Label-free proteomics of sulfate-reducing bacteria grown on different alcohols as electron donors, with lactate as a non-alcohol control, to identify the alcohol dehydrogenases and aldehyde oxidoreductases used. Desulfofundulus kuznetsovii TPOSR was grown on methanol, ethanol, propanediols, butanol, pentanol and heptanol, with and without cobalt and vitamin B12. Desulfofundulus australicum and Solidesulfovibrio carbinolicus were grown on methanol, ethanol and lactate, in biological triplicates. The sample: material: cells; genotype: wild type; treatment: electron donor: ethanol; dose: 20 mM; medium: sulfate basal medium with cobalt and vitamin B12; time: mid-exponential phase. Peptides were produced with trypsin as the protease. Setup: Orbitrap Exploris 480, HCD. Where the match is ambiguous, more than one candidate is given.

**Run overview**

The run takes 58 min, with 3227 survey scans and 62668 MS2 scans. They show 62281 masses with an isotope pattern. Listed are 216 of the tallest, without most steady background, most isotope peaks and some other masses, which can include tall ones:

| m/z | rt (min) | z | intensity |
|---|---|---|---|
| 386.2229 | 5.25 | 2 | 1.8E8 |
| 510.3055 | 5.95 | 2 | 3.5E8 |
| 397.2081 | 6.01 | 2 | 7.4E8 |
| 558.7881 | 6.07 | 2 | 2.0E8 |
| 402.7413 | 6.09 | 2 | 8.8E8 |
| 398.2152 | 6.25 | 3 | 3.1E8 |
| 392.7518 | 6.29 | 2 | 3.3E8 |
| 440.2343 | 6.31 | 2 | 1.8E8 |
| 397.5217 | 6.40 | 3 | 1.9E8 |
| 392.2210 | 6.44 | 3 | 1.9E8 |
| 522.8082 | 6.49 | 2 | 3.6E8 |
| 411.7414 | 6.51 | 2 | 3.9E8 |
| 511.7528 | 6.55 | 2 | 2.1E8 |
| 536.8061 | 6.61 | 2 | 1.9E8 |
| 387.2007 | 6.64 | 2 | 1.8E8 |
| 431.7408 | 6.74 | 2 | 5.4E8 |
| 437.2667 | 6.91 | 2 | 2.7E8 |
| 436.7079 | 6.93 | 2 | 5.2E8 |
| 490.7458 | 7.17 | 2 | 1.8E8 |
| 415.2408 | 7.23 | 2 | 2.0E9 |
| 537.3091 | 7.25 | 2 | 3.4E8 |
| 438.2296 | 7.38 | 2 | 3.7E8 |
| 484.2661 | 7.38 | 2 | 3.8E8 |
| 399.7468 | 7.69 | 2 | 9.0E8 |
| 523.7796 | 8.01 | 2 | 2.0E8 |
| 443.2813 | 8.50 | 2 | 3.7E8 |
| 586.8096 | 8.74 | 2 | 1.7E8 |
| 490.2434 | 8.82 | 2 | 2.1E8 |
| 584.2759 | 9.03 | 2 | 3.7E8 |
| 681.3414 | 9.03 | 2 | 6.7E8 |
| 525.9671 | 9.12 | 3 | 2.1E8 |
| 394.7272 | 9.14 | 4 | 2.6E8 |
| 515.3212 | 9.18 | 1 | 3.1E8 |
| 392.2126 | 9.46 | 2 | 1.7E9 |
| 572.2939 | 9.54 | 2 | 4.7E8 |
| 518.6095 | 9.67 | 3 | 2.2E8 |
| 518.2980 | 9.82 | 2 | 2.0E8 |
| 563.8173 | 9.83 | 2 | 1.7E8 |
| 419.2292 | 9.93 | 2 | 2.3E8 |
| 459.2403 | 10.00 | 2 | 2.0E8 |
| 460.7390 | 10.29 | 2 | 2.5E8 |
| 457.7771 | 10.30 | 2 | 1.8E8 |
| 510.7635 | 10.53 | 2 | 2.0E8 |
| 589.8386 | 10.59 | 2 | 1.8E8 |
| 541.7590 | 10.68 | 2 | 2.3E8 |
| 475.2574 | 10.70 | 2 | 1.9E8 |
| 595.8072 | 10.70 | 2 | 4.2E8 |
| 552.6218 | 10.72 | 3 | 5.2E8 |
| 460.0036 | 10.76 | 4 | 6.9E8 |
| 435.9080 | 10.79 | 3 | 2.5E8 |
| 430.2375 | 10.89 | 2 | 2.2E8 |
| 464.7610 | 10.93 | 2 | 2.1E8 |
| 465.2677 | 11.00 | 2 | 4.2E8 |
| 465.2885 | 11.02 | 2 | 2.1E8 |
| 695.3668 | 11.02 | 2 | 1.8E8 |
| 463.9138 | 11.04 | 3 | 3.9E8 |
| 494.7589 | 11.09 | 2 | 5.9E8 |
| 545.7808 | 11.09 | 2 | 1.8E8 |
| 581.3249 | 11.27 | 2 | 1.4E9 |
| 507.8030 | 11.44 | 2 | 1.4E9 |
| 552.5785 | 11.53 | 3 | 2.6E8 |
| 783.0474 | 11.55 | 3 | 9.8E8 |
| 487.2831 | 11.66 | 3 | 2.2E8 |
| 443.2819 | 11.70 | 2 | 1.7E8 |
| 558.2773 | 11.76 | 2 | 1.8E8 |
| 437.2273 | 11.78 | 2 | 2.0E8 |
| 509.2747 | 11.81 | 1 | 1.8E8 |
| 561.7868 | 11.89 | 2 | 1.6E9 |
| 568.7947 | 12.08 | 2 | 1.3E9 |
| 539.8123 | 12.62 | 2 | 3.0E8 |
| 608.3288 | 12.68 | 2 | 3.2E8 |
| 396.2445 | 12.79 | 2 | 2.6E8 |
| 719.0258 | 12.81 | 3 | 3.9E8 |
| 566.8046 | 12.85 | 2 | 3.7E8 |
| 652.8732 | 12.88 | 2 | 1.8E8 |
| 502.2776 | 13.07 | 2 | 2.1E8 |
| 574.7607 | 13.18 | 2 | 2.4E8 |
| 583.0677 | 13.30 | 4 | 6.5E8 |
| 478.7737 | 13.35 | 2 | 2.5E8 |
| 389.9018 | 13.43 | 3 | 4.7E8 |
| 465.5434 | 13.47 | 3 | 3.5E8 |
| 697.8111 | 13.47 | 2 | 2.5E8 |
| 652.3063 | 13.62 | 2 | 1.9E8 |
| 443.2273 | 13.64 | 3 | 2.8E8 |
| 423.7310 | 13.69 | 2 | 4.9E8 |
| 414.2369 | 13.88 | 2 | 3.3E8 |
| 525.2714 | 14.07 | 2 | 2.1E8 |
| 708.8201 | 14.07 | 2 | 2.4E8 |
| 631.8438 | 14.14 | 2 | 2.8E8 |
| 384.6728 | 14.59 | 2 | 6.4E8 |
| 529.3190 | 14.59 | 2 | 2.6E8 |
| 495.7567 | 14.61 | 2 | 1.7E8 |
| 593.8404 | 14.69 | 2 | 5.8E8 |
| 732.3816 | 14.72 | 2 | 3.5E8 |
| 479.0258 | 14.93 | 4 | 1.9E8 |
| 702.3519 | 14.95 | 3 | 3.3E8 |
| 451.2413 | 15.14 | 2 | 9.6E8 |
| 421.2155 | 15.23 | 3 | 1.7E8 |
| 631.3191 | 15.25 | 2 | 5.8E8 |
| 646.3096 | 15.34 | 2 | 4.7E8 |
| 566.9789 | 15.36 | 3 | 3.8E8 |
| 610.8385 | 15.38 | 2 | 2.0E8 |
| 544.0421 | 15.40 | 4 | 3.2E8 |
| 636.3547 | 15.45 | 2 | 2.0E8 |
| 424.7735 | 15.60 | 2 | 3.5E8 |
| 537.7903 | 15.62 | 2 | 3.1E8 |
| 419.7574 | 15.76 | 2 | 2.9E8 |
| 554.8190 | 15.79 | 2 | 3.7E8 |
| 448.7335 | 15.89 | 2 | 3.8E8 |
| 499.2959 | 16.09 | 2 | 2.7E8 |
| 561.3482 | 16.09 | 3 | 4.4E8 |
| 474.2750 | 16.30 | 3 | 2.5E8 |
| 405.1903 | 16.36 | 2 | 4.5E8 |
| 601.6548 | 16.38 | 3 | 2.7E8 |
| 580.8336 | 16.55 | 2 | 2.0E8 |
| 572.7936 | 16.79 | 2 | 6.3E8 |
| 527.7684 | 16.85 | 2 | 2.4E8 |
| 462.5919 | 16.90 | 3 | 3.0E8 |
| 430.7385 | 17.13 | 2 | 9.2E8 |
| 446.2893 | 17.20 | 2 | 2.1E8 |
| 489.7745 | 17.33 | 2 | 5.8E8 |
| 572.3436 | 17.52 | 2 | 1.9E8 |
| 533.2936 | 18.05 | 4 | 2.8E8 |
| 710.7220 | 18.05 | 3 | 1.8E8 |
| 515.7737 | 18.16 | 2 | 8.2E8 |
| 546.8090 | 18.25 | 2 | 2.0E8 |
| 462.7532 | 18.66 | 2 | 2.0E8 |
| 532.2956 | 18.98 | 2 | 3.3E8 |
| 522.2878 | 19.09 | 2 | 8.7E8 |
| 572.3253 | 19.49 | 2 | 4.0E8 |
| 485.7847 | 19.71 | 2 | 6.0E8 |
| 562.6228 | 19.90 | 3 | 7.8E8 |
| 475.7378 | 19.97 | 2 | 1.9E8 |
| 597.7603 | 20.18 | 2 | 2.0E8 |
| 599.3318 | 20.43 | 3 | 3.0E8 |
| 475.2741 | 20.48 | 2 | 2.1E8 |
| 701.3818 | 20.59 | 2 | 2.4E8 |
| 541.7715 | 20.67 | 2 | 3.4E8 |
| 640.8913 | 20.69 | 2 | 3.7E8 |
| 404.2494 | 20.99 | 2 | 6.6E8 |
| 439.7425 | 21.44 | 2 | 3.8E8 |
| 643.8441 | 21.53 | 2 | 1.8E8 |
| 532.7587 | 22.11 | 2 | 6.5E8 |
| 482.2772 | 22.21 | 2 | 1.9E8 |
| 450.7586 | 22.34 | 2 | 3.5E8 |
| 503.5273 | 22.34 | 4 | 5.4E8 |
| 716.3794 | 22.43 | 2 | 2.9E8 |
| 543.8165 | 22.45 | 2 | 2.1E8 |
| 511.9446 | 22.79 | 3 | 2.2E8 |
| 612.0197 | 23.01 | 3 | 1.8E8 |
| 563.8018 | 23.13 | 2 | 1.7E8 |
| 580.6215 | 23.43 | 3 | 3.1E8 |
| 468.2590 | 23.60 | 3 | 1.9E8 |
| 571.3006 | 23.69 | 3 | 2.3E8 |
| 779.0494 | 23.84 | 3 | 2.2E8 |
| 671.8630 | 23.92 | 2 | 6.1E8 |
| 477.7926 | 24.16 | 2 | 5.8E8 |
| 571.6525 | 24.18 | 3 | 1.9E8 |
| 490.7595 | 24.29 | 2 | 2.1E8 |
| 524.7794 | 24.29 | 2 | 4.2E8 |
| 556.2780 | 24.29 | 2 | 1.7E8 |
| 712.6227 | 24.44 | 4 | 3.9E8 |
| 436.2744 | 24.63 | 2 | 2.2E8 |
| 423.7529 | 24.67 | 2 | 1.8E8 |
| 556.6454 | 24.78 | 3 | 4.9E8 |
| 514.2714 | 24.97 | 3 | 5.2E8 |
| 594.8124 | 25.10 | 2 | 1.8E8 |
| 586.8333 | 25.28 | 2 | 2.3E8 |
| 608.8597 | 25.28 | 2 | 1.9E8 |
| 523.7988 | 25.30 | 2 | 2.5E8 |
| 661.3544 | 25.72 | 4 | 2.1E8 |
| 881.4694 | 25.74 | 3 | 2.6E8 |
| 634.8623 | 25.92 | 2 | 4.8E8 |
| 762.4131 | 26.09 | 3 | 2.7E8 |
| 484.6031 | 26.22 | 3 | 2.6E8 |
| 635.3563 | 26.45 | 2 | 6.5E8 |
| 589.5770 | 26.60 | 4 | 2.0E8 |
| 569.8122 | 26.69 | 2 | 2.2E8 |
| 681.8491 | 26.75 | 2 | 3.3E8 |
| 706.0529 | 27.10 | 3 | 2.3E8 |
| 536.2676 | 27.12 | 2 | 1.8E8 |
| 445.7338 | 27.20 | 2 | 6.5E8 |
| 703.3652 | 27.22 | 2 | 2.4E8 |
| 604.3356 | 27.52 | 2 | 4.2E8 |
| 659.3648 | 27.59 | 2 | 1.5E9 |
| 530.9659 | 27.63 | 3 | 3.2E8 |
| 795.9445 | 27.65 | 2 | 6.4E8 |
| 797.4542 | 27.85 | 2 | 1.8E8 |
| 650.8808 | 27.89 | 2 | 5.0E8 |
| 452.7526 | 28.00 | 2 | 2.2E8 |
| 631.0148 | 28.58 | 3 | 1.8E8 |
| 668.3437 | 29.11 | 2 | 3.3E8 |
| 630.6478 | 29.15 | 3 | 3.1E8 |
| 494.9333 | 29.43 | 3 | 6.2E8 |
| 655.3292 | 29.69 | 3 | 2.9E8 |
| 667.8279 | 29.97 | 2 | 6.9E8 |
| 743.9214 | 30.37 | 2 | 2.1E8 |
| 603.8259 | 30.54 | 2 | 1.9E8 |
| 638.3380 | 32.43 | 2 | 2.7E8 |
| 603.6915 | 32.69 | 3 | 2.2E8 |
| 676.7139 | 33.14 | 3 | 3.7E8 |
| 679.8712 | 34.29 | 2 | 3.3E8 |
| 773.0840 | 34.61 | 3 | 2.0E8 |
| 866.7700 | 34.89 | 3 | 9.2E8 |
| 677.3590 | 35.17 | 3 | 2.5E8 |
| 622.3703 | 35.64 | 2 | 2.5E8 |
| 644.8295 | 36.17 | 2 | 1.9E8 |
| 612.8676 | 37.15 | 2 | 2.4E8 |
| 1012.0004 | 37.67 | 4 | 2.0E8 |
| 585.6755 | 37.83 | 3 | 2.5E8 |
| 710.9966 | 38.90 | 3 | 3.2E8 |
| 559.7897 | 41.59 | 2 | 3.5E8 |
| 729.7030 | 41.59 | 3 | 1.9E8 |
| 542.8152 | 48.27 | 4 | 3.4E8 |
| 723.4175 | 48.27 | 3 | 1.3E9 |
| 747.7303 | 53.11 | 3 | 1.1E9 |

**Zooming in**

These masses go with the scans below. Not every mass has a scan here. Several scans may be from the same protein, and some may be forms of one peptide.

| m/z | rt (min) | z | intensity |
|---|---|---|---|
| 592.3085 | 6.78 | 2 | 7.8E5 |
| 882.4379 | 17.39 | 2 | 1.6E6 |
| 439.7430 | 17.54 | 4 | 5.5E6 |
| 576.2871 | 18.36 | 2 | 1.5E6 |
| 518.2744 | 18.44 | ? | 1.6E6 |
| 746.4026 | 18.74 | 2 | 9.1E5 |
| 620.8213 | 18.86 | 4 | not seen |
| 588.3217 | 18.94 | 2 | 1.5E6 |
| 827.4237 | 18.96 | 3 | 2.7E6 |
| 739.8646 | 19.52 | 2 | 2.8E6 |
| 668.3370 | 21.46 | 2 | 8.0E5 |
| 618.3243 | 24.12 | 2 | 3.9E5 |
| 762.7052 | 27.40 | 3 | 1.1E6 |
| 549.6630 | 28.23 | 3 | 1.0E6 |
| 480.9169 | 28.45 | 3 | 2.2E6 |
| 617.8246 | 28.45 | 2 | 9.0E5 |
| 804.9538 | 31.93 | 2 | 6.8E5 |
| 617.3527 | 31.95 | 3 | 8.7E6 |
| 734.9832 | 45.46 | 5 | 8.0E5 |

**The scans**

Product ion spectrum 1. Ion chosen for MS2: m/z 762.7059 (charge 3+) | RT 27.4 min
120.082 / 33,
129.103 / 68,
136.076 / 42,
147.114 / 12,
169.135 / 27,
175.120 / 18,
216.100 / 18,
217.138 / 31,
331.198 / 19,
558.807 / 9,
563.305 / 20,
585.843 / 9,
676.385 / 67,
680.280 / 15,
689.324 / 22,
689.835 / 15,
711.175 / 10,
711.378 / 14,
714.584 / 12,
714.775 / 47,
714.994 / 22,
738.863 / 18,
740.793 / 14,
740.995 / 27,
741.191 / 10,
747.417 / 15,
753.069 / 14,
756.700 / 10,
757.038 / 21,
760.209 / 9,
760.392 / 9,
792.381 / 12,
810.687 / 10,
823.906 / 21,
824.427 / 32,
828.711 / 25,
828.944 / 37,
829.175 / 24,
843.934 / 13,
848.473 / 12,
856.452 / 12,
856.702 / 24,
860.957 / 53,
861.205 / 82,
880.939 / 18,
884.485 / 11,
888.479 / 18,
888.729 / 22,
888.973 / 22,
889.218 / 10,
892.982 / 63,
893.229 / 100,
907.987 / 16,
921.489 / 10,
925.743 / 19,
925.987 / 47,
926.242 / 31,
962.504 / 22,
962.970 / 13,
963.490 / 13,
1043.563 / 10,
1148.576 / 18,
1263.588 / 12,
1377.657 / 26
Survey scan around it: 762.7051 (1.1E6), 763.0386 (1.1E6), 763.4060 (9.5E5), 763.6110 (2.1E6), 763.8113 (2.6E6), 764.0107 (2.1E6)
Suggested sequence: QSFYNGLVNDGENTAIMKER
Confidence in the match: confident
Source protein: Uncharacterized protein (C3Y92_01690, A0A4P6HJN8, Solidesulfovibrio carbinolicus)
Fragment assignments:
m/z 120.082: immonium F
m/z 136.076: immonium Y
m/z 175.120: y1
m/z 216.100: b2
m/z 563.305: y4
m/z 676.385: y5
m/z 680.280: b6-NH3
m/z 689.324: y12^2
m/z 738.863: y13^2
m/z 747.417: y6
m/z 756.700: precursor-H2O^3
m/z 757.038: precursor-NH3^3
m/z 792.381: b7-H2O
m/z 823.906: y15^2
m/z 848.473: y7
m/z 880.939: y16^2
m/z 962.504: y8
m/z 1148.576: y10
m/z 1263.588: y11
m/z 1377.657: y12

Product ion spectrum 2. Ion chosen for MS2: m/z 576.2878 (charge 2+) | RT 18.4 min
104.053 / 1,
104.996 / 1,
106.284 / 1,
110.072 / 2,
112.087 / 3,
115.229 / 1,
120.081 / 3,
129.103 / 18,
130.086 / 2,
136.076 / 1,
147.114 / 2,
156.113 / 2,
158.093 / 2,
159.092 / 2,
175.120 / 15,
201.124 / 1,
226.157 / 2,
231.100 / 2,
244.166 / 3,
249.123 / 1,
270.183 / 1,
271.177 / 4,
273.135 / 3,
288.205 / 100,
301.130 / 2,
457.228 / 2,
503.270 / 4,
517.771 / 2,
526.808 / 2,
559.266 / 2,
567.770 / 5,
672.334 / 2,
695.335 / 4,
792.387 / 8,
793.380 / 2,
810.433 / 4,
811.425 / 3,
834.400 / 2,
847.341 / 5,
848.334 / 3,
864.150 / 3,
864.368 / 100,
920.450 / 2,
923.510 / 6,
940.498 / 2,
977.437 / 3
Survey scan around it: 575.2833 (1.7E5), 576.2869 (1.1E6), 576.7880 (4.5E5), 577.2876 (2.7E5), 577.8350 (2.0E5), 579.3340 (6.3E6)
Suggested sequence: NWREYDIR
Confidence in the match: fairly confident
Source protein: Transaldolase (C3Y92_19340, A0A4P6HR27, Solidesulfovibrio carbinolicus)
Fragment assignments:
m/z 112.087: immonium R-NH3
m/z 136.076: immonium Y
m/z 158.093: y1-NH3
m/z 159.092: immonium W
m/z 175.120: y1
m/z 271.177: y2-NH3
m/z 273.135: a2
m/z 288.205: y2
m/z 301.130: b2
m/z 457.228: b3
m/z 567.770: precursor-NH3^2
m/z 695.335: y5
m/z 834.400: y6-NH3
m/z 847.341: b6-NH3
m/z 864.368: b6
m/z 977.437: b7

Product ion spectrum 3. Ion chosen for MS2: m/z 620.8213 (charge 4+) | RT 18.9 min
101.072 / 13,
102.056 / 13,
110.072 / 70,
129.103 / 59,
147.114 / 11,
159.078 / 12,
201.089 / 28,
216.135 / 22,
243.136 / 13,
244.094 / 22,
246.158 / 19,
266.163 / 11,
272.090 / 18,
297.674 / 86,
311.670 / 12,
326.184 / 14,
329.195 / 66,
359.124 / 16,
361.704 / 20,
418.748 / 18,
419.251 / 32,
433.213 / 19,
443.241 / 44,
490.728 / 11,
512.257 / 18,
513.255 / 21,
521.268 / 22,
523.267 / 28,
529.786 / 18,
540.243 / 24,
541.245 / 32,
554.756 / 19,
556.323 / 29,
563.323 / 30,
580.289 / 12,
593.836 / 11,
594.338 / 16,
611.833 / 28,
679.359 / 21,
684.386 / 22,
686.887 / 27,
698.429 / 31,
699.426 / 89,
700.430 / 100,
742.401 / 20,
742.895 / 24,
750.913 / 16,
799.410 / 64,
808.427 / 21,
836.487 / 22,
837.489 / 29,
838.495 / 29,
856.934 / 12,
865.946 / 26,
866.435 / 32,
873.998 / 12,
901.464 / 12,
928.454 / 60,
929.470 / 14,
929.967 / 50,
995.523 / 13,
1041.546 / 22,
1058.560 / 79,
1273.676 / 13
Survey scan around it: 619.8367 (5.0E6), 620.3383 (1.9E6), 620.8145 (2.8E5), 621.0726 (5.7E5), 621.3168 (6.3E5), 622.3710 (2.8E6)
Suggested sequence: HKGEAVGADDQVSKPEMLQLAEK
Confidence in the match: confident
Source protein: Chemotaxis protein CheV (C3Y92_12830, A0A4V0YQZ9, Solidesulfovibrio carbinolicus)
Fragment assignments:
m/z 101.072: immonium Q
m/z 102.056: immonium E
m/z 110.072: immonium H
m/z 129.103: y1-H2O
m/z 147.114: y1
m/z 244.094: int GAD
m/z 266.163: b2
m/z 311.670: b6^2
m/z 359.124: int DDQ
m/z 433.213: b9^2
m/z 490.728: b10^2
m/z 521.268: y9-NH3^2
m/z 523.267: b5
m/z 529.786: y9^2
m/z 554.756: b11^2
m/z 593.836: y10^2
m/z 594.338: y10^2+i
m/z 679.359: b7
m/z 684.386: y6-NH3
m/z 686.887: y12^2
m/z 742.401: y13-NH3^2
m/z 750.913: y13^2
m/z 799.410: y14-H2O^2
m/z 808.427: y14^2
m/z 856.934: y15-H2O^2
m/z 865.946: y15^2
m/z 901.464: y16^2
m/z 929.967: y17^2
m/z 1041.546: y9-NH3
m/z 1058.560: y9
m/z 1273.676: y11
Likely also present: EALEDQLNPGR, 2+, precursor 621.31. Ions: b2 201.089, y3 329.195, y4 443.241, y5 556.323, y8 928.454

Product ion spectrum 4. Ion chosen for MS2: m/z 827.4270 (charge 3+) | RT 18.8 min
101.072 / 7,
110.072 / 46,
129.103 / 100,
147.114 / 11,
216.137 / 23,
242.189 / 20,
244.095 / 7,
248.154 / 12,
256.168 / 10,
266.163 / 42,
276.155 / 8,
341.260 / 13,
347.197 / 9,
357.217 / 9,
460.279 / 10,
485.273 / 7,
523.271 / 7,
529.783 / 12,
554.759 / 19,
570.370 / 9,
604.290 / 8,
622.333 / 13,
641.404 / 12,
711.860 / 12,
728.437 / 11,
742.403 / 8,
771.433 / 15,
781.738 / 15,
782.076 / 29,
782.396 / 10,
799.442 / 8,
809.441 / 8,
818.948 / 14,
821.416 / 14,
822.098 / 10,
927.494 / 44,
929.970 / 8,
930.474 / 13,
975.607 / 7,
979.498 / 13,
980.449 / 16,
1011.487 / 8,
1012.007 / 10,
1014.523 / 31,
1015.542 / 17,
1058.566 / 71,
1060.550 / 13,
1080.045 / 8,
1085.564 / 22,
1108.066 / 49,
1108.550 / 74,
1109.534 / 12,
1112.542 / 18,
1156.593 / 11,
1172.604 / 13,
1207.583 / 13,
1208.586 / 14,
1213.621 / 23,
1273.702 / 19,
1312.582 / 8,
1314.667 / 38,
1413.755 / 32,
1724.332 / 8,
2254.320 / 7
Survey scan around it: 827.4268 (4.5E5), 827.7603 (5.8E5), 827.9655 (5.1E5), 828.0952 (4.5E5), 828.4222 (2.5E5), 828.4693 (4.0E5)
The same neutral mass as scan 3, at another charge and at about the same time. The peaks in common include scan 3's b2, b5, b11^2, y1, y9, y9^2, y11 and y17^2.
Suggested sequence: HKGEAVGADDQVSKPEMLQLAEK
Confidence in the match: confident
Source protein: Chemotaxis protein CheV (C3Y92_12830, A0A4V0YQZ9, Solidesulfovibrio carbinolicus)
Fragment assignments:
m/z 101.072: immonium Q
m/z 110.072: immonium H
m/z 129.103: y1-H2O
m/z 147.114: y1
m/z 244.095: int GAD
m/z 248.154: b2-H2O
m/z 266.163: b2
m/z 276.155: y2
m/z 347.197: y3
m/z 460.279: y4
m/z 523.271: b5
m/z 529.783: y9^2
m/z 554.759: b11^2
m/z 604.290: b12^2
m/z 622.333: b6
m/z 711.860: b14^2
m/z 742.403: y13-NH3^2
m/z 781.738: y22^3
m/z 782.076: y22^3+i
m/z 821.416: precursor-H2O^3
m/z 929.970: y17^2
m/z 930.474: y17^2+i
m/z 979.498: y18^2
m/z 980.449: b10
m/z 1058.566: y9
m/z 1108.066: y21^2
m/z 1207.583: b12
m/z 1208.586: b12+i
m/z 1273.702: y11
Likely also present: IKVTGAASPAEAELAAR, 2+, precursor 827.97. Ions: b2 242.189, b3 341.260, b7 641.404, b8 728.437, y9 927.494, y10 1014.523, y11 1085.564, y13 1213.621, y14 1314.667

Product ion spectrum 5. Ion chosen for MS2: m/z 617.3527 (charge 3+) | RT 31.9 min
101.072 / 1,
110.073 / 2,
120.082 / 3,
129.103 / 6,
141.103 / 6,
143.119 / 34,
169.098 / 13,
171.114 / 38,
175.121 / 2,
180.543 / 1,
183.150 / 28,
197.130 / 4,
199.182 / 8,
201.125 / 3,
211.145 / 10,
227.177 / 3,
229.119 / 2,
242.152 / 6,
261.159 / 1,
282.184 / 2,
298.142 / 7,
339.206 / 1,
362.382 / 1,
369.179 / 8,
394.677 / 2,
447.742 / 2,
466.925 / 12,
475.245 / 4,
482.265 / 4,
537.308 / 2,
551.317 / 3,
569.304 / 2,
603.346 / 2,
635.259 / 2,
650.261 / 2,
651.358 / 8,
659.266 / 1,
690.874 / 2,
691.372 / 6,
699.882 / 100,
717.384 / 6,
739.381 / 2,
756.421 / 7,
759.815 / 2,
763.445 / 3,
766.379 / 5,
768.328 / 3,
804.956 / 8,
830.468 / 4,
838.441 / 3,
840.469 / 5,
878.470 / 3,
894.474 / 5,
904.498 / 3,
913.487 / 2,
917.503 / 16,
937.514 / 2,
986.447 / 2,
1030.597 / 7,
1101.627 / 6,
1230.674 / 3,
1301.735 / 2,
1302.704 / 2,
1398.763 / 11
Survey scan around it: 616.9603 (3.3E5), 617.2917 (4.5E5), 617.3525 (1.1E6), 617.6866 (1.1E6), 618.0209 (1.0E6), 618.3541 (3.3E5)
Suggested sequence: GLAPIPAEALSLNKNWR
Confidence in the match: confident
Source protein: Transaldolase (C3Y92_19340, A0A4P6HR27, Solidesulfovibrio carbinolicus)
Fragment assignments:
m/z 141.103: int AP-CO
m/z 143.119: a2
m/z 169.098: int AP
m/z 171.114: b2
m/z 175.121: y1
m/z 183.150: int PI-CO
m/z 201.125: int LS
m/z 211.145: int PI
m/z 242.152: b3
m/z 282.184: int LAP
m/z 298.142: int PAE
m/z 339.206: b4
m/z 369.179: int PAEA
m/z 475.245: y3
m/z 482.265: int PAEAL
m/z 551.317: y9^2
m/z 603.346: y4
m/z 651.358: y11^2
m/z 690.874: y12-H2O^2
m/z 691.372: y12-NH3^2
m/z 699.882: y12^2
m/z 717.384: y5
m/z 756.421: y13^2
m/z 804.956: y14^2
m/z 830.468: y6
m/z 840.469: y15^2
m/z 917.503: y7
m/z 1030.597: y8
m/z 1101.627: y9
m/z 1230.674: y10
m/z 1398.763: y12

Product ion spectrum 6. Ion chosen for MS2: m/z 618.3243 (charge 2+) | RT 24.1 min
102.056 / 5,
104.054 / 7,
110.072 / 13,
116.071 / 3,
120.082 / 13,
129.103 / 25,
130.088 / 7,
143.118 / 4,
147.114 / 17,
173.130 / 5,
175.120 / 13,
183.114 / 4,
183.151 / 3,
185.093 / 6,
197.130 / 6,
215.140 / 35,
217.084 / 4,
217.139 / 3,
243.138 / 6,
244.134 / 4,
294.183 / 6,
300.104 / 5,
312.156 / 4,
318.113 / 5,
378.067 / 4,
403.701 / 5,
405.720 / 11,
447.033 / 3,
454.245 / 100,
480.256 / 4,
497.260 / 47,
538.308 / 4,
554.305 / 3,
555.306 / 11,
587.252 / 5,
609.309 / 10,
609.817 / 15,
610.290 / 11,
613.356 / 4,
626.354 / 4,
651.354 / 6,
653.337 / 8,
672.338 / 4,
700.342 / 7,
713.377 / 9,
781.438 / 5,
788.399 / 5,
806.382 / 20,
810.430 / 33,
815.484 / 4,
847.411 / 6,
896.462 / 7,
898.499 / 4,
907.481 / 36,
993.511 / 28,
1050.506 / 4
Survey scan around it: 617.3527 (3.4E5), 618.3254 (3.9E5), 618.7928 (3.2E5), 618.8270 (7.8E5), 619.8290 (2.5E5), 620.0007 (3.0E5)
Suggested sequence: ELPDKDMIFK
Confidence in the match: confident
Source protein: Chemotaxis protein CheV (C3Y92_12830, A0A4V0YQZ9, Solidesulfovibrio carbinolicus)
Fragment assignments:
m/z 102.056: a1
m/z 104.054: immonium M
m/z 120.082: immonium F
m/z 129.103: y1-H2O
m/z 130.088: y1-NH3
m/z 147.114: y1
m/z 215.140: a2
m/z 243.138: b2
m/z 294.183: y2
m/z 497.260: y8^2
m/z 538.308: y4
m/z 587.252: int PDKDM
m/z 609.817: precursor-NH3^2
m/z 653.337: y5
m/z 700.342: int PDKDMI
m/z 781.438: y6
m/z 896.462: y7
m/z 993.511: y8

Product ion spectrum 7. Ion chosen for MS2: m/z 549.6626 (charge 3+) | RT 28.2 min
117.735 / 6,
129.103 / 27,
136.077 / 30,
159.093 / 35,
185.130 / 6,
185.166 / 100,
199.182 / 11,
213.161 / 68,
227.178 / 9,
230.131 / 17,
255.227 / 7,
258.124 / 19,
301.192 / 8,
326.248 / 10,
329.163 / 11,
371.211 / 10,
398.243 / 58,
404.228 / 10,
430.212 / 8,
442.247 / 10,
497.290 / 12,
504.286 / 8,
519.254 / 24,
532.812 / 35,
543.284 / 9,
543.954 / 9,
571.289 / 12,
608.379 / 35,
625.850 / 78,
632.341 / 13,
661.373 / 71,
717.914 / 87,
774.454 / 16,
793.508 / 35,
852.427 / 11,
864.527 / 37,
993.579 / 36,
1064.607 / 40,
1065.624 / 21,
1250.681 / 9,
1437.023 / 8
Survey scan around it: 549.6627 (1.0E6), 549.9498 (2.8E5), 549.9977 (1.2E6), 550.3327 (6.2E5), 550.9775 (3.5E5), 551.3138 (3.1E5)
Suggested sequence: VLLAWAEAGKPIPGPK
Confidence in the match: confident
Source protein: Transaldolase (C3Y92_19340, A0A4P6HR27, Solidesulfovibrio carbinolicus)
Fragment assignments:
m/z 129.103: y1-H2O
m/z 159.093: immonium W
m/z 185.130: int LA
m/z 185.166: a2
m/z 199.182: int LL-CO
m/z 213.161: b2
m/z 227.178: int LL
m/z 230.131: int AW-CO
m/z 258.124: int AW
m/z 301.192: y3
m/z 326.248: b3
m/z 329.163: int AWA
m/z 371.211: int LAW
m/z 398.243: y4
m/z 442.247: int LAWA
m/z 497.290: y10^2
m/z 532.812: y11^2
m/z 608.379: y6
m/z 625.850: y12^2
m/z 661.373: y13^2
m/z 717.914: y14^2
m/z 774.454: y15^2
m/z 793.508: y8
m/z 864.527: y9
m/z 993.579: y10
m/z 1064.607: y11
m/z 1250.681: y12

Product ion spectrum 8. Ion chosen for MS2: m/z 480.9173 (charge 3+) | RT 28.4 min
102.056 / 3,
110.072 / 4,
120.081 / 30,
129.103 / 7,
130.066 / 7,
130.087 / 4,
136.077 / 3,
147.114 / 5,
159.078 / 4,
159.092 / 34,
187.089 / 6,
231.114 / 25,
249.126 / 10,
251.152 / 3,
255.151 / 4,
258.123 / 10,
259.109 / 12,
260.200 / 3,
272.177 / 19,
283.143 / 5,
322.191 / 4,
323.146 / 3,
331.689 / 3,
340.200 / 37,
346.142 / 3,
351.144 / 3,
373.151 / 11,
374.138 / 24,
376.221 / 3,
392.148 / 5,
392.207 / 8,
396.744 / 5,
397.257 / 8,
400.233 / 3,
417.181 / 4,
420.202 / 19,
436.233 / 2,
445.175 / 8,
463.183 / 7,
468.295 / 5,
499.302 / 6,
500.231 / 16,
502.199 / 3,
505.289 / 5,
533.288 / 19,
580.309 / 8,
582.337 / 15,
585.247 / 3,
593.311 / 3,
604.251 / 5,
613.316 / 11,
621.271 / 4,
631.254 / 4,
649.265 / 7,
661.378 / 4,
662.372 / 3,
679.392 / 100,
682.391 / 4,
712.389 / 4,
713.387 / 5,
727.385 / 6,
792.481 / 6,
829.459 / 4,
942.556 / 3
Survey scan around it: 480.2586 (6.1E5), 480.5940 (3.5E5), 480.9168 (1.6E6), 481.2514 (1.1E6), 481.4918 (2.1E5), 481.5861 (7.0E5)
Suggested sequence: EFDAWIPNAHIK
Confidence in the match: confident
Source protein: Transaldolase (C3Y92_19340, A0A4P6HR27, Solidesulfovibrio carbinolicus)
Fragment assignments:
m/z 102.056: a1
m/z 110.072: immonium H
m/z 120.081: immonium F
m/z 129.103: y1-H2O
m/z 130.087: y1-NH3
m/z 147.114: y1
m/z 159.092: immonium W
m/z 249.126: a2
m/z 251.152: int HI
m/z 258.123: int AW
m/z 259.109: b2-H2O
m/z 260.200: y2
m/z 283.143: int PNA
m/z 322.191: int AHI
m/z 323.146: int NAH
m/z 331.689: y6-NH3^2
m/z 340.200: y6^2
m/z 373.151: int DAW
m/z 374.138: b3-H2O
m/z 392.148: b3
m/z 396.744: y7^2
m/z 397.257: y3
m/z 420.202: int PNAH
m/z 436.233: int NAHI
m/z 445.175: b4-H2O
m/z 463.183: b4
m/z 468.295: y4
m/z 533.288: int PNAHI
m/z 582.337: y5
m/z 621.271: a5
m/z 631.254: b5-H2O
m/z 649.265: b5
m/z 662.372: y6-NH3
m/z 679.392: y6
m/z 792.481: y7
Likely also present: MRPDIVFGFTQK, 3+, precursor 480.26. Ions: y3 376.221, b4 500.231, y5 580.309, b5 613.316, b6 712.389, y6 727.385

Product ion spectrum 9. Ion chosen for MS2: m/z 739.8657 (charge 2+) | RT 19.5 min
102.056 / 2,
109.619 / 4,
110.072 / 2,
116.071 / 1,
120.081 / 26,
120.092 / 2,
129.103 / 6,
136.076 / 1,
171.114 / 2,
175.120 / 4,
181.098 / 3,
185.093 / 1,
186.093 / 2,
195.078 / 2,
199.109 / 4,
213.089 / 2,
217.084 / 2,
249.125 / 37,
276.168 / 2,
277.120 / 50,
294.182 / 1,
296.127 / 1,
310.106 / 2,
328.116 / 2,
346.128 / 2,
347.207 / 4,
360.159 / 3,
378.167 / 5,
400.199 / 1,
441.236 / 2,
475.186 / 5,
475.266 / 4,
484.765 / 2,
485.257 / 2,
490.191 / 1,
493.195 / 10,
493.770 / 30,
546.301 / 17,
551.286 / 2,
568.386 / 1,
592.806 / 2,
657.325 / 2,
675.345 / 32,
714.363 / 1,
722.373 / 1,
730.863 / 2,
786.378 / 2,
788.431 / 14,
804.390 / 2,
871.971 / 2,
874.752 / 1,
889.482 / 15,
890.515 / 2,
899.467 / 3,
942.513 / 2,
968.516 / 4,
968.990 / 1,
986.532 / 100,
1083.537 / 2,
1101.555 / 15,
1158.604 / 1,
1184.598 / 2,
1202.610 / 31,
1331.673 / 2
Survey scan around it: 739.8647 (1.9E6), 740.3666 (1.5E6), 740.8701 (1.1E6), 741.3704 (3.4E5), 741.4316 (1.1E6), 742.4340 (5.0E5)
Suggested sequence: FETDPTIEAQATR
Confidence in the match: confident
Source protein: Lipoprotein (C3Y92_19320, A0A4V0YRC0, Solidesulfovibrio carbinolicus)
Fragment assignments:
m/z 102.056: immonium E
m/z 120.081: immonium F
m/z 171.114: int PT-CO
m/z 175.120: y1
m/z 181.098: int PT-H2O
m/z 185.093: int DP-CO
m/z 199.109: int PT
m/z 213.089: int DP
m/z 217.084: int TD
m/z 249.125: a2
m/z 276.168: y2
m/z 277.120: b2
m/z 328.116: int ETD-H2O
m/z 346.128: int ETD
m/z 347.207: y3
m/z 360.159: b3-H2O
m/z 378.167: b3
m/z 441.236: int PTIE
m/z 475.186: b4-H2O
m/z 475.266: y4
m/z 484.765: y9-H2O^2
m/z 485.257: y9-NH3^2
m/z 493.195: b4
m/z 493.770: y9^2
m/z 546.301: y5
m/z 551.286: y10^2
m/z 592.806: y11-H2O^2
m/z 657.325: y6-H2O
m/z 675.345: y6
m/z 730.863: precursor-H2O^2
m/z 786.378: b7-H2O
m/z 788.431: y7
m/z 804.390: b7
m/z 889.482: y8
m/z 968.516: y9-H2O
m/z 986.532: y9
m/z 1083.537: y10-H2O
m/z 1101.555: y10
m/z 1184.598: y11-H2O
m/z 1202.610: y11

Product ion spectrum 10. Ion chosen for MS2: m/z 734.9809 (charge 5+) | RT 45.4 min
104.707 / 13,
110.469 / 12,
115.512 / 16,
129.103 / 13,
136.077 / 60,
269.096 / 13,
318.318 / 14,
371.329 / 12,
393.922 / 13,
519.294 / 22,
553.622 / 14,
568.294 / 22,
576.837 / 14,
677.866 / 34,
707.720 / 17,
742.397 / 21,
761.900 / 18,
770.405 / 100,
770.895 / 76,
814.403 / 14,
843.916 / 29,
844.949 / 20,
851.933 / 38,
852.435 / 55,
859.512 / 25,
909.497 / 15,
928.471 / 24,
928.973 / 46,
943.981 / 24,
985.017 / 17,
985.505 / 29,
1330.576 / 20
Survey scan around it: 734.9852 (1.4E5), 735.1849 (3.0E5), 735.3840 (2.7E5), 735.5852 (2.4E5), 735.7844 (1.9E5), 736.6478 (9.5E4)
Suggested sequence: LDDRGEDGMDLIKNIVALYGQSDGHVQVLSASVR
Confidence in the match: fairly confident
Source protein: Transaldolase (C3Y92_19340, A0A4P6HR27, Solidesulfovibrio carbinolicus)
Fragment assignments:
m/z 136.077: immonium Y
m/z 519.294: y5
m/z 568.294: y16^3
m/z 576.837: y11^2
m/z 677.866: y13^2
m/z 761.900: y15-NH3^2
m/z 770.405: y15^2
m/z 851.933: y16^2
m/z 852.435: y16^2+i
m/z 859.512: y8
m/z 928.471: b17^2
m/z 928.973: b17^2+i
m/z 943.981: y18^2
m/z 985.017: b18^2

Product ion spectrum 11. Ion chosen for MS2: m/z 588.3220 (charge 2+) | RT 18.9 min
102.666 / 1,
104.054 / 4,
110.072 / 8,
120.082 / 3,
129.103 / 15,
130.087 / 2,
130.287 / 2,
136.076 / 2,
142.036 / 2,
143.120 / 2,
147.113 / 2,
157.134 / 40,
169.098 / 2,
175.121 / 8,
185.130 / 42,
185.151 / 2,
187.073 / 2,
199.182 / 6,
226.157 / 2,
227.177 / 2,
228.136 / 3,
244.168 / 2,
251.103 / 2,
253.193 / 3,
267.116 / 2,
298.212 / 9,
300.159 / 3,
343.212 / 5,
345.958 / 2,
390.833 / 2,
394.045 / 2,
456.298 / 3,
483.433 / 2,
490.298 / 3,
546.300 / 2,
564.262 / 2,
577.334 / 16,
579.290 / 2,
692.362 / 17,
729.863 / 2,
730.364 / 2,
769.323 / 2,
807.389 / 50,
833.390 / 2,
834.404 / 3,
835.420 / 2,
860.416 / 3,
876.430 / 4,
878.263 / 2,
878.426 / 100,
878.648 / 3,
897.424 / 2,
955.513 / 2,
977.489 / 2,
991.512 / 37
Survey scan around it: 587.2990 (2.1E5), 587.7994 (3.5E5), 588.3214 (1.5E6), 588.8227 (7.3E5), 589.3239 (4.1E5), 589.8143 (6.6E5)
Suggested sequence: ALIADDSTTIR
Confidence in the match: confident
Source protein: Chemotaxis protein CheV (C3Y92_12830, A0A4V0YQZ9, Solidesulfovibrio carbinolicus)
Fragment assignments:
m/z 157.134: a2
m/z 175.121: y1
m/z 185.130: b2
m/z 187.073: int AD
m/z 199.182: int LI-CO
m/z 227.177: int LI
m/z 298.212: b3
m/z 300.159: int IAD
m/z 490.298: y4
m/z 577.334: y5
m/z 692.362: y6
m/z 807.389: y7
m/z 860.416: y8-H2O
m/z 878.426: y8
m/z 991.512: y9

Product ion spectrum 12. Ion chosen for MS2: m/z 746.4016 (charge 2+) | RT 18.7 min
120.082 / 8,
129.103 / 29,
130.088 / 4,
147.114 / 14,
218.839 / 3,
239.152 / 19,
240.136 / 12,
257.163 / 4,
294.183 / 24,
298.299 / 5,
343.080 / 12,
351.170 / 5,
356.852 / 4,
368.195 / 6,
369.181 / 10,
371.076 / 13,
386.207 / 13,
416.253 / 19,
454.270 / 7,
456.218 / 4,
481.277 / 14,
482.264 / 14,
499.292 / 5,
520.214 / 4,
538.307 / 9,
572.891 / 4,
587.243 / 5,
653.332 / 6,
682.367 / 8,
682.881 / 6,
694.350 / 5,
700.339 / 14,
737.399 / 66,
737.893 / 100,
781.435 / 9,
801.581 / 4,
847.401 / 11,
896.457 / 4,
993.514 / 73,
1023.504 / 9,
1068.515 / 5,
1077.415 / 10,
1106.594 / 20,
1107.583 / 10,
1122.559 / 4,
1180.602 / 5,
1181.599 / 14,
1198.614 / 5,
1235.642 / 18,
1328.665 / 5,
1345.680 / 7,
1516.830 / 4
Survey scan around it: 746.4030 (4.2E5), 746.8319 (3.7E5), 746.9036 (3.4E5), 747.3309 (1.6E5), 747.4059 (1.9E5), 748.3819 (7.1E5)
Compared with scan 6, the neutral mass is about 256.15 Da heavier. Recurring here: that scan's y1, y2, y4, y5, y6, y7 and y8. Moved by the same mass: that scan's b2 to 499.292 (b4 here).
Suggested sequence: QKELPDKDMIFK
Confidence in the match: confident
Source protein: Chemotaxis protein CheV (C3Y92_12830, A0A4V0YQZ9, Solidesulfovibrio carbinolicus)
Fragment assignments:
m/z 120.082: immonium F
m/z 129.103: y1-H2O
m/z 130.088: y1-NH3
m/z 147.114: y1
m/z 239.152: b2-H2O
m/z 240.136: b2-NH3
m/z 257.163: b2
m/z 294.183: y2
m/z 368.195: b3-H2O
m/z 369.181: b3-NH3
m/z 386.207: b3
m/z 454.270: int LPDK
m/z 481.277: b4-H2O
m/z 482.264: b4-NH3
m/z 499.292: b4
m/z 538.307: y4
m/z 653.332: y5
m/z 682.367: y11^2
m/z 694.350: b6-NH3
m/z 700.339: int PDKDMI
m/z 737.399: precursor-H2O^2
m/z 737.893: precursor-NH3^2
m/z 781.435: y6
m/z 896.457: y7
m/z 993.514: y8
m/z 1068.515: b9-NH3
m/z 1106.594: y9
m/z 1180.602: b10-H2O
m/z 1181.599: b10-NH3
m/z 1198.614: b10
m/z 1235.642: y10
m/z 1328.665: b11-NH3
m/z 1345.680: b11

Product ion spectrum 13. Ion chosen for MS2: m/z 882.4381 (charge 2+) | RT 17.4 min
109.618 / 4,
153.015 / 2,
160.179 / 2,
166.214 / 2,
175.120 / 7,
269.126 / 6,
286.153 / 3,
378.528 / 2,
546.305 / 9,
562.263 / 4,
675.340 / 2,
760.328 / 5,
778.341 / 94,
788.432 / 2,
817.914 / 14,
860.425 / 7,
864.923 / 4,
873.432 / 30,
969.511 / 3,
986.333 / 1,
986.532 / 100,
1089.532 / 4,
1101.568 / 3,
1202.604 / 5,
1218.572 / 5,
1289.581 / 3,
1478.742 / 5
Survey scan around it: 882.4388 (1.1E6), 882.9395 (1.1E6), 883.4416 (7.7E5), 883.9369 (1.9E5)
Compared with scan 9, this peptide measures about 285.14 Da heavier. The peaks in common include that scan's y1, y5, y6, y7, y9, y10 and y11. Moved by the same mass: scan 9's b2 to 562.263 (b4 here), b4 to 778.341 (b6 here), b7 to 1089.532 (b9 here).
Suggested sequence: ERFETDPTIEAQATR
Confidence in the match: confident
Source protein: Lipoprotein (C3Y92_19320, A0A4V0YRC0, Solidesulfovibrio carbinolicus)
Fragment assignments:
m/z 175.120: y1
m/z 269.126: b2-NH3
m/z 286.153: b2
m/z 546.305: y5
m/z 562.263: b4
m/z 675.340: y6
m/z 760.328: b6-H2O
m/z 778.341: b6
m/z 788.432: y7
m/z 817.914: y14^2
m/z 873.432: precursor-H2O^2
m/z 969.511: y9-NH3
m/z 986.532: y9
m/z 1089.532: b9
m/z 1101.568: y10
m/z 1202.604: y11
m/z 1218.572: b10
m/z 1478.742: y13

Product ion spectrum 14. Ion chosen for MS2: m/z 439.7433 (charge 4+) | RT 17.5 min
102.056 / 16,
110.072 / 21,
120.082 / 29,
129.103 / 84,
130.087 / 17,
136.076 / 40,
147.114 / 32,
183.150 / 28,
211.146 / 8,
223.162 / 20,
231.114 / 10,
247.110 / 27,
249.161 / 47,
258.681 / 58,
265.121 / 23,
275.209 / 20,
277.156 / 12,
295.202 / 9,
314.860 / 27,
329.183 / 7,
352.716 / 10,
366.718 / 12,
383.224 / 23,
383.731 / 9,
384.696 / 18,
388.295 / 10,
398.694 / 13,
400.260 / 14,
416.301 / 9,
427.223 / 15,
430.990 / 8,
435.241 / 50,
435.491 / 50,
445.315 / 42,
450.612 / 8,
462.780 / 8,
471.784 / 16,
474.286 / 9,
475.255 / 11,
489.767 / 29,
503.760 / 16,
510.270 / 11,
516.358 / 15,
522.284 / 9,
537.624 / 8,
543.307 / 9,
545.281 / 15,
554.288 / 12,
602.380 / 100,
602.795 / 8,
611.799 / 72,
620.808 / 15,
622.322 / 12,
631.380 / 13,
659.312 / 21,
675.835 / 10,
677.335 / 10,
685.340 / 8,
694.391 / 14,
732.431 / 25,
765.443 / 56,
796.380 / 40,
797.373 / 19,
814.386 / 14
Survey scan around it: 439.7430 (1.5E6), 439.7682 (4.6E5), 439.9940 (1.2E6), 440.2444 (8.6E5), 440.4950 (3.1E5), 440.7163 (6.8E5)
Suggested sequence: EYDIRHPLTDAGLKK
Confidence in the match: confident
Source protein: Transaldolase (C3Y92_19340, A0A4P6HR27, Solidesulfovibrio carbinolicus)
Fragment assignments:
m/z 102.056: a1
m/z 110.072: immonium H
m/z 129.103: y1-H2O
m/z 130.087: y1-NH3
m/z 136.076: immonium Y
m/z 147.114: y1
m/z 183.150: int PL-CO
m/z 211.146: int PL
m/z 223.162: y4^2
m/z 258.681: y5^2
m/z 265.121: a2
m/z 275.209: y2
m/z 314.860: y9^3
m/z 366.718: y7^2
m/z 388.295: y3
m/z 398.694: b6-H2O^2
m/z 427.223: int PLTD
m/z 435.241: precursor-H2O^4
m/z 435.491: precursor-NH3^4
m/z 445.315: y4
m/z 462.780: y9-H2O^2
m/z 471.784: y9^2
m/z 503.760: b8-H2O^2
m/z 516.358: y5
m/z 522.284: int DIRH
m/z 554.288: b9-H2O^2
m/z 611.799: b10-H2O^2
m/z 620.808: b10^2
m/z 631.380: y6
m/z 659.312: b5-H2O
m/z 675.835: b12-H2O^2
m/z 677.335: b5
m/z 732.431: y7
m/z 796.380: b6-H2O
m/z 797.373: b6-NH3
m/z 814.386: b6

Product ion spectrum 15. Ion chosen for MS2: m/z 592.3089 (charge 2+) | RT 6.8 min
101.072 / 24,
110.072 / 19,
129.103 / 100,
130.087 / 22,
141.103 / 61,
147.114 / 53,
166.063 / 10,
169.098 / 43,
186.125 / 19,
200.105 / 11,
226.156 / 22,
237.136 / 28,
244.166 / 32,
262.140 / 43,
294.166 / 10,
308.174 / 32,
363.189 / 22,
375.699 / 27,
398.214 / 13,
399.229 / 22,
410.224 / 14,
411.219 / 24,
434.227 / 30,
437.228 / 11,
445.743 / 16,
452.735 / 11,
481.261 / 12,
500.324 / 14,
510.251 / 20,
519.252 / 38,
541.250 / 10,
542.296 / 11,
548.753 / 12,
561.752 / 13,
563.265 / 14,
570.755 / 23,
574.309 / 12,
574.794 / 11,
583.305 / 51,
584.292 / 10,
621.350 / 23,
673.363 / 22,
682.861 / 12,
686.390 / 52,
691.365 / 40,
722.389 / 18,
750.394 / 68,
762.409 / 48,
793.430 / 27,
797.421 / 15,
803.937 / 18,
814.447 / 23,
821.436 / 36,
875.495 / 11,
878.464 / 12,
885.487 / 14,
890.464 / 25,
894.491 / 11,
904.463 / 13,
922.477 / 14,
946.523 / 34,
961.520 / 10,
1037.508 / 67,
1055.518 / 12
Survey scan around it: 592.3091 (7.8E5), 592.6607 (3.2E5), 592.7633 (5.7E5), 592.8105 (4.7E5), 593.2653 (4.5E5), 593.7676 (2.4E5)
Suggested sequence: HRDVLEATDK
Confidence in the match: confident
Source protein: Uncharacterized protein (C3Y92_01690, A0A4P6HJN8, Solidesulfovibrio carbinolicus)
Fragment assignments:
m/z 110.072: immonium H
m/z 129.103: y1-H2O
m/z 130.087: y1-NH3
m/z 147.114: y1
m/z 262.140: y2
m/z 294.166: b2
m/z 363.189: y3
m/z 375.699: b6^2
m/z 411.219: b7^2
m/z 434.227: y4
m/z 452.735: b8-H2O^2
m/z 510.251: b9-H2O^2
m/z 519.252: b9^2
m/z 563.265: y5
m/z 583.305: precursor-H2O^2
m/z 621.350: b5
m/z 750.394: b6
m/z 793.430: a7
m/z 821.436: b7
m/z 904.463: b8-H2O
m/z 922.477: b8
m/z 1037.508: b9

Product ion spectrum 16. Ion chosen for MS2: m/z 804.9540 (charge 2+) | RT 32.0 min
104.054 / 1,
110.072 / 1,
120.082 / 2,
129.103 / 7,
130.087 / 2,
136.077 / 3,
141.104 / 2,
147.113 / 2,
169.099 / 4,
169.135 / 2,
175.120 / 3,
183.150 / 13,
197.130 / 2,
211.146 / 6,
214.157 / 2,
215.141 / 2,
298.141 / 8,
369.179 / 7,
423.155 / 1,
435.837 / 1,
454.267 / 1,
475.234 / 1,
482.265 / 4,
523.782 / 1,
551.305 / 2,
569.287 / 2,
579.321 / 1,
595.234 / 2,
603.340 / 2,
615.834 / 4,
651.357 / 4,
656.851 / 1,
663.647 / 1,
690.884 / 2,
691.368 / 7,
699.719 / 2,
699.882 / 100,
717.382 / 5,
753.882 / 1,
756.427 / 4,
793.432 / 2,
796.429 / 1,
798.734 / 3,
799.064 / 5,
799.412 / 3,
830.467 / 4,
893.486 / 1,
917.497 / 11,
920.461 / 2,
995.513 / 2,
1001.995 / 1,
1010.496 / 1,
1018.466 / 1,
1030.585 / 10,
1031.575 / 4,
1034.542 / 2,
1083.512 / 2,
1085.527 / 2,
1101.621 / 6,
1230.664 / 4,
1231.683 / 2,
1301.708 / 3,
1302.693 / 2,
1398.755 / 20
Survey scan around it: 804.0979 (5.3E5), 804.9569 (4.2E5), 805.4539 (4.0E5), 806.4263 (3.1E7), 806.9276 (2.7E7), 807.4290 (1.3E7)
Against scan 5, this peptide measures about 241.14 Da lighter. The two peak together, so the shorter may have broken off the longer in the ion source. The peaks in common include that scan's y8, y9, y9^2, y10, y11^2, y12, y12^2 and y13^2.
Suggested sequence: PIPAEALSLNKNWR
Confidence in the match: confident
Source protein: Transaldolase (C3Y92_19340, A0A4P6HR27, Solidesulfovibrio carbinolicus)
Fragment assignments:
m/z 141.104: int PA-CO
m/z 169.099: int PA
m/z 175.120: y1
m/z 183.150: a2
m/z 211.146: b2
m/z 298.141: int PAE
m/z 369.179: int PAEA
m/z 475.234: y3
m/z 482.265: int PAEAL
m/z 551.305: y9^2
m/z 579.321: b6
m/z 603.340: y4
m/z 615.834: y10^2
m/z 651.357: y11^2
m/z 690.884: y12-H2O^2
m/z 691.368: y12-NH3^2
m/z 699.882: y12^2
m/z 717.382: y5
m/z 756.427: y13^2
m/z 796.429: precursor-NH3^2
m/z 830.467: y6
m/z 917.497: y7
m/z 1030.585: y8
m/z 1101.621: y9
m/z 1230.664: y10
m/z 1231.683: b12-NH3
m/z 1301.708: y11
m/z 1398.755: y12

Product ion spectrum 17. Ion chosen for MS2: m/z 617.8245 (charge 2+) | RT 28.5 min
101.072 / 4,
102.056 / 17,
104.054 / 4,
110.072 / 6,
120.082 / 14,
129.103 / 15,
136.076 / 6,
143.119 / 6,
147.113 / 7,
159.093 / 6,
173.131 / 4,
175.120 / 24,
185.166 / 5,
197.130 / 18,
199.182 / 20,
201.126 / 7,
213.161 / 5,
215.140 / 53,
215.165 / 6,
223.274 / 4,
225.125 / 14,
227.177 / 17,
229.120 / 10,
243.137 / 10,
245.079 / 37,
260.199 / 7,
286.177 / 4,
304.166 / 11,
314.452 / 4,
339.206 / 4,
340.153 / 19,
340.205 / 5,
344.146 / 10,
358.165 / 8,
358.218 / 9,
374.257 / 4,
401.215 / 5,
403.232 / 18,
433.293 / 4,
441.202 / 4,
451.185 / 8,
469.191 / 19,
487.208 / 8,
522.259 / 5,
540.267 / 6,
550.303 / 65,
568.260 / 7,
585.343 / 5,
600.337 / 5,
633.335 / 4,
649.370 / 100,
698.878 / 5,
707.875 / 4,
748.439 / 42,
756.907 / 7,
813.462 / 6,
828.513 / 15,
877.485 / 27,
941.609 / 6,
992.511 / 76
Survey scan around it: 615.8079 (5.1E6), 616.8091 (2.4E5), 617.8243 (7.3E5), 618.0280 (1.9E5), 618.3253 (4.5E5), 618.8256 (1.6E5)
Suggested sequence: ELDEVVFVER
Confidence in the match: confident
Source protein: Chemotaxis protein CheV (C3Y92_12830, A0A4V0YQZ9, Solidesulfovibrio carbinolicus)
Fragment assignments:
m/z 102.056: a1
m/z 120.082: immonium F
m/z 175.120: y1
m/z 201.126: int LD-CO
m/z 215.140: a2
m/z 225.125: b2-H2O
m/z 229.120: int LD
m/z 243.137: b2
m/z 245.079: int DE
m/z 304.166: y2
m/z 340.153: b3-H2O
m/z 344.146: int DEV
m/z 358.165: b3
m/z 403.232: y3
m/z 469.191: b4-H2O
m/z 487.208: b4
m/z 550.303: y4
m/z 568.260: b5-H2O
m/z 649.370: y5
m/z 748.439: y6
m/z 877.485: y7
m/z 992.511: y8

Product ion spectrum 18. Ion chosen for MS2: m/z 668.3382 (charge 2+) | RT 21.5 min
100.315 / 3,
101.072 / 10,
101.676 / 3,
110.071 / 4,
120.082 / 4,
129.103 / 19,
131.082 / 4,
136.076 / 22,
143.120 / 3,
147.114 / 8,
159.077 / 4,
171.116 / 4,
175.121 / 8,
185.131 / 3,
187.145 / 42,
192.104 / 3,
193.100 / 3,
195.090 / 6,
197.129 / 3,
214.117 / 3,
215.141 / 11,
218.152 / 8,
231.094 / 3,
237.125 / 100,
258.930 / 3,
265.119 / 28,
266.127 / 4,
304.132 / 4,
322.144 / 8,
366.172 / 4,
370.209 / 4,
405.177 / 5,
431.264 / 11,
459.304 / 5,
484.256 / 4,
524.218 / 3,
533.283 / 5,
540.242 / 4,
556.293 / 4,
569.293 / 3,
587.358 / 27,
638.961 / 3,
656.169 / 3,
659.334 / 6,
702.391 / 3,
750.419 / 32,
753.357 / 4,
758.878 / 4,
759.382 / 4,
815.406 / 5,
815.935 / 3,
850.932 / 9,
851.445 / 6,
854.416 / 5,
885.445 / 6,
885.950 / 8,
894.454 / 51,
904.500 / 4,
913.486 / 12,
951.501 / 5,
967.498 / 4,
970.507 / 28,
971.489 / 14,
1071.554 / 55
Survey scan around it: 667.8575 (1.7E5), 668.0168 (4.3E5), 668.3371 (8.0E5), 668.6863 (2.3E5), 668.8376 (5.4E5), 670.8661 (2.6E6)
Suggested sequence: TYTGYYGVNVAK
Confidence in the match: confident
Source protein: Chemotaxis protein CheV (C3Y92_12830, A0A4V0YQZ9, Solidesulfovibrio carbinolicus)
Fragment assignments:
m/z 129.103: y1-H2O
m/z 131.082: int TG-CO
m/z 136.076: immonium Y
m/z 143.120: int VA-CO
m/z 147.114: y1
m/z 159.077: int TG
m/z 171.116: int VA
m/z 218.152: y2
m/z 237.125: a2
m/z 265.119: b2
m/z 304.132: int YTG-H2O
m/z 322.144: int YTG
m/z 366.172: b3
m/z 370.209: int GVNV
m/z 405.177: b4-H2O
m/z 431.264: y4
m/z 587.358: y6
m/z 659.334: precursor-H2O^2
m/z 750.419: y7
m/z 913.486: y8
m/z 970.507: y9
m/z 1071.554: y10

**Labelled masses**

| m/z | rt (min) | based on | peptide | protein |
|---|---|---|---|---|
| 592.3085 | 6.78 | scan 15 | HRDVLEATDK | Uncharacterized protein (A0A4P6HJN8) |
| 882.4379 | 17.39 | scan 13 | ERFETDPTIEAQATR | Lipoprotein (A0A4V0YRC0) |
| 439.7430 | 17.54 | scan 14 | EYDIRHPLTDAGLKK | Transaldolase (A0A4P6HR27) |
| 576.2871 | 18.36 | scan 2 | NWREYDIR | Transaldolase (A0A4P6HR27) |
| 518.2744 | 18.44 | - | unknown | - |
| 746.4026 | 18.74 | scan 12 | QKELPDKDMIFK | Chemotaxis protein CheV (A0A4V0YQZ9) |
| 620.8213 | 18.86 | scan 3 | HKGEAVGADDQVSKPEMLQLAEK | Chemotaxis protein CheV (A0A4V0YQZ9) |
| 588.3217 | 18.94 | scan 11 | ALIADDSTTIR | Chemotaxis protein CheV (A0A4V0YQZ9) |
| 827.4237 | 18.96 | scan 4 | HKGEAVGADDQVSKPEMLQLAEK | Chemotaxis protein CheV (A0A4V0YQZ9) |
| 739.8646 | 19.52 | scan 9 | FETDPTIEAQATR | Lipoprotein (A0A4V0YRC0) |
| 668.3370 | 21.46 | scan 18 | TYTGYYGVNVAK | Chemotaxis protein CheV (A0A4V0YQZ9) |
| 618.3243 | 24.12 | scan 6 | ELPDKDMIFK | Chemotaxis protein CheV (A0A4V0YQZ9) |
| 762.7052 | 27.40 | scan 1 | QSFYNGLVNDGENTAIMKER | Uncharacterized protein (A0A4P6HJN8) |
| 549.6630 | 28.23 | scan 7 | VLLAWAEAGKPIPGPK | Transaldolase (A0A4P6HR27) |
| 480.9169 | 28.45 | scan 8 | EFDAWIPNAHIK | Transaldolase (A0A4P6HR27) |
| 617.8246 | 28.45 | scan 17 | ELDEVVFVER | Chemotaxis protein CheV (A0A4V0YQZ9) |
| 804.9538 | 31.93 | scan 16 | PIPAEALSLNKNWR | Transaldolase (A0A4P6HR27) |
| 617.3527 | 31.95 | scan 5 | GLAPIPAEALSLNKNWR | Transaldolase (A0A4P6HR27) |
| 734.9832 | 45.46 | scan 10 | LDDRGEDGMDLIKNIVALYGQSDGHVQVLSASVR | Transaldolase (A0A4P6HR27) |

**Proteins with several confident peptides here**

- Scans 1 and 15: 2 peptides of Uncharacterized protein (C3Y92_01690, A0A4P6HJN8, Solidesulfovibrio carbinolicus). These scans cover residues 40-69 of its 146 residues.
- Scans 2, 5, 7, 8, 10, 14 and 16: 7 peptides of Transaldolase (C3Y92_19340, A0A4P6HR27, Solidesulfovibrio carbinolicus). These scans cover residues 102-113, 169-202, 224-239 and 246-277 of its 290 residues.
- Scans 3, 4, 6, 11, 12, 17 and 18: 6 peptides of Chemotaxis protein CheV (C3Y92_12830, A0A4V0YQZ9, Solidesulfovibrio carbinolicus). These scans cover residues 31-42, 169-201 and 291-313 of its 326 residues.
- Scans 9 and 13: 2 peptides of Lipoprotein (C3Y92_19320, A0A4V0YRC0, Solidesulfovibrio carbinolicus). These scans cover residues 65-79 of its 109 residues.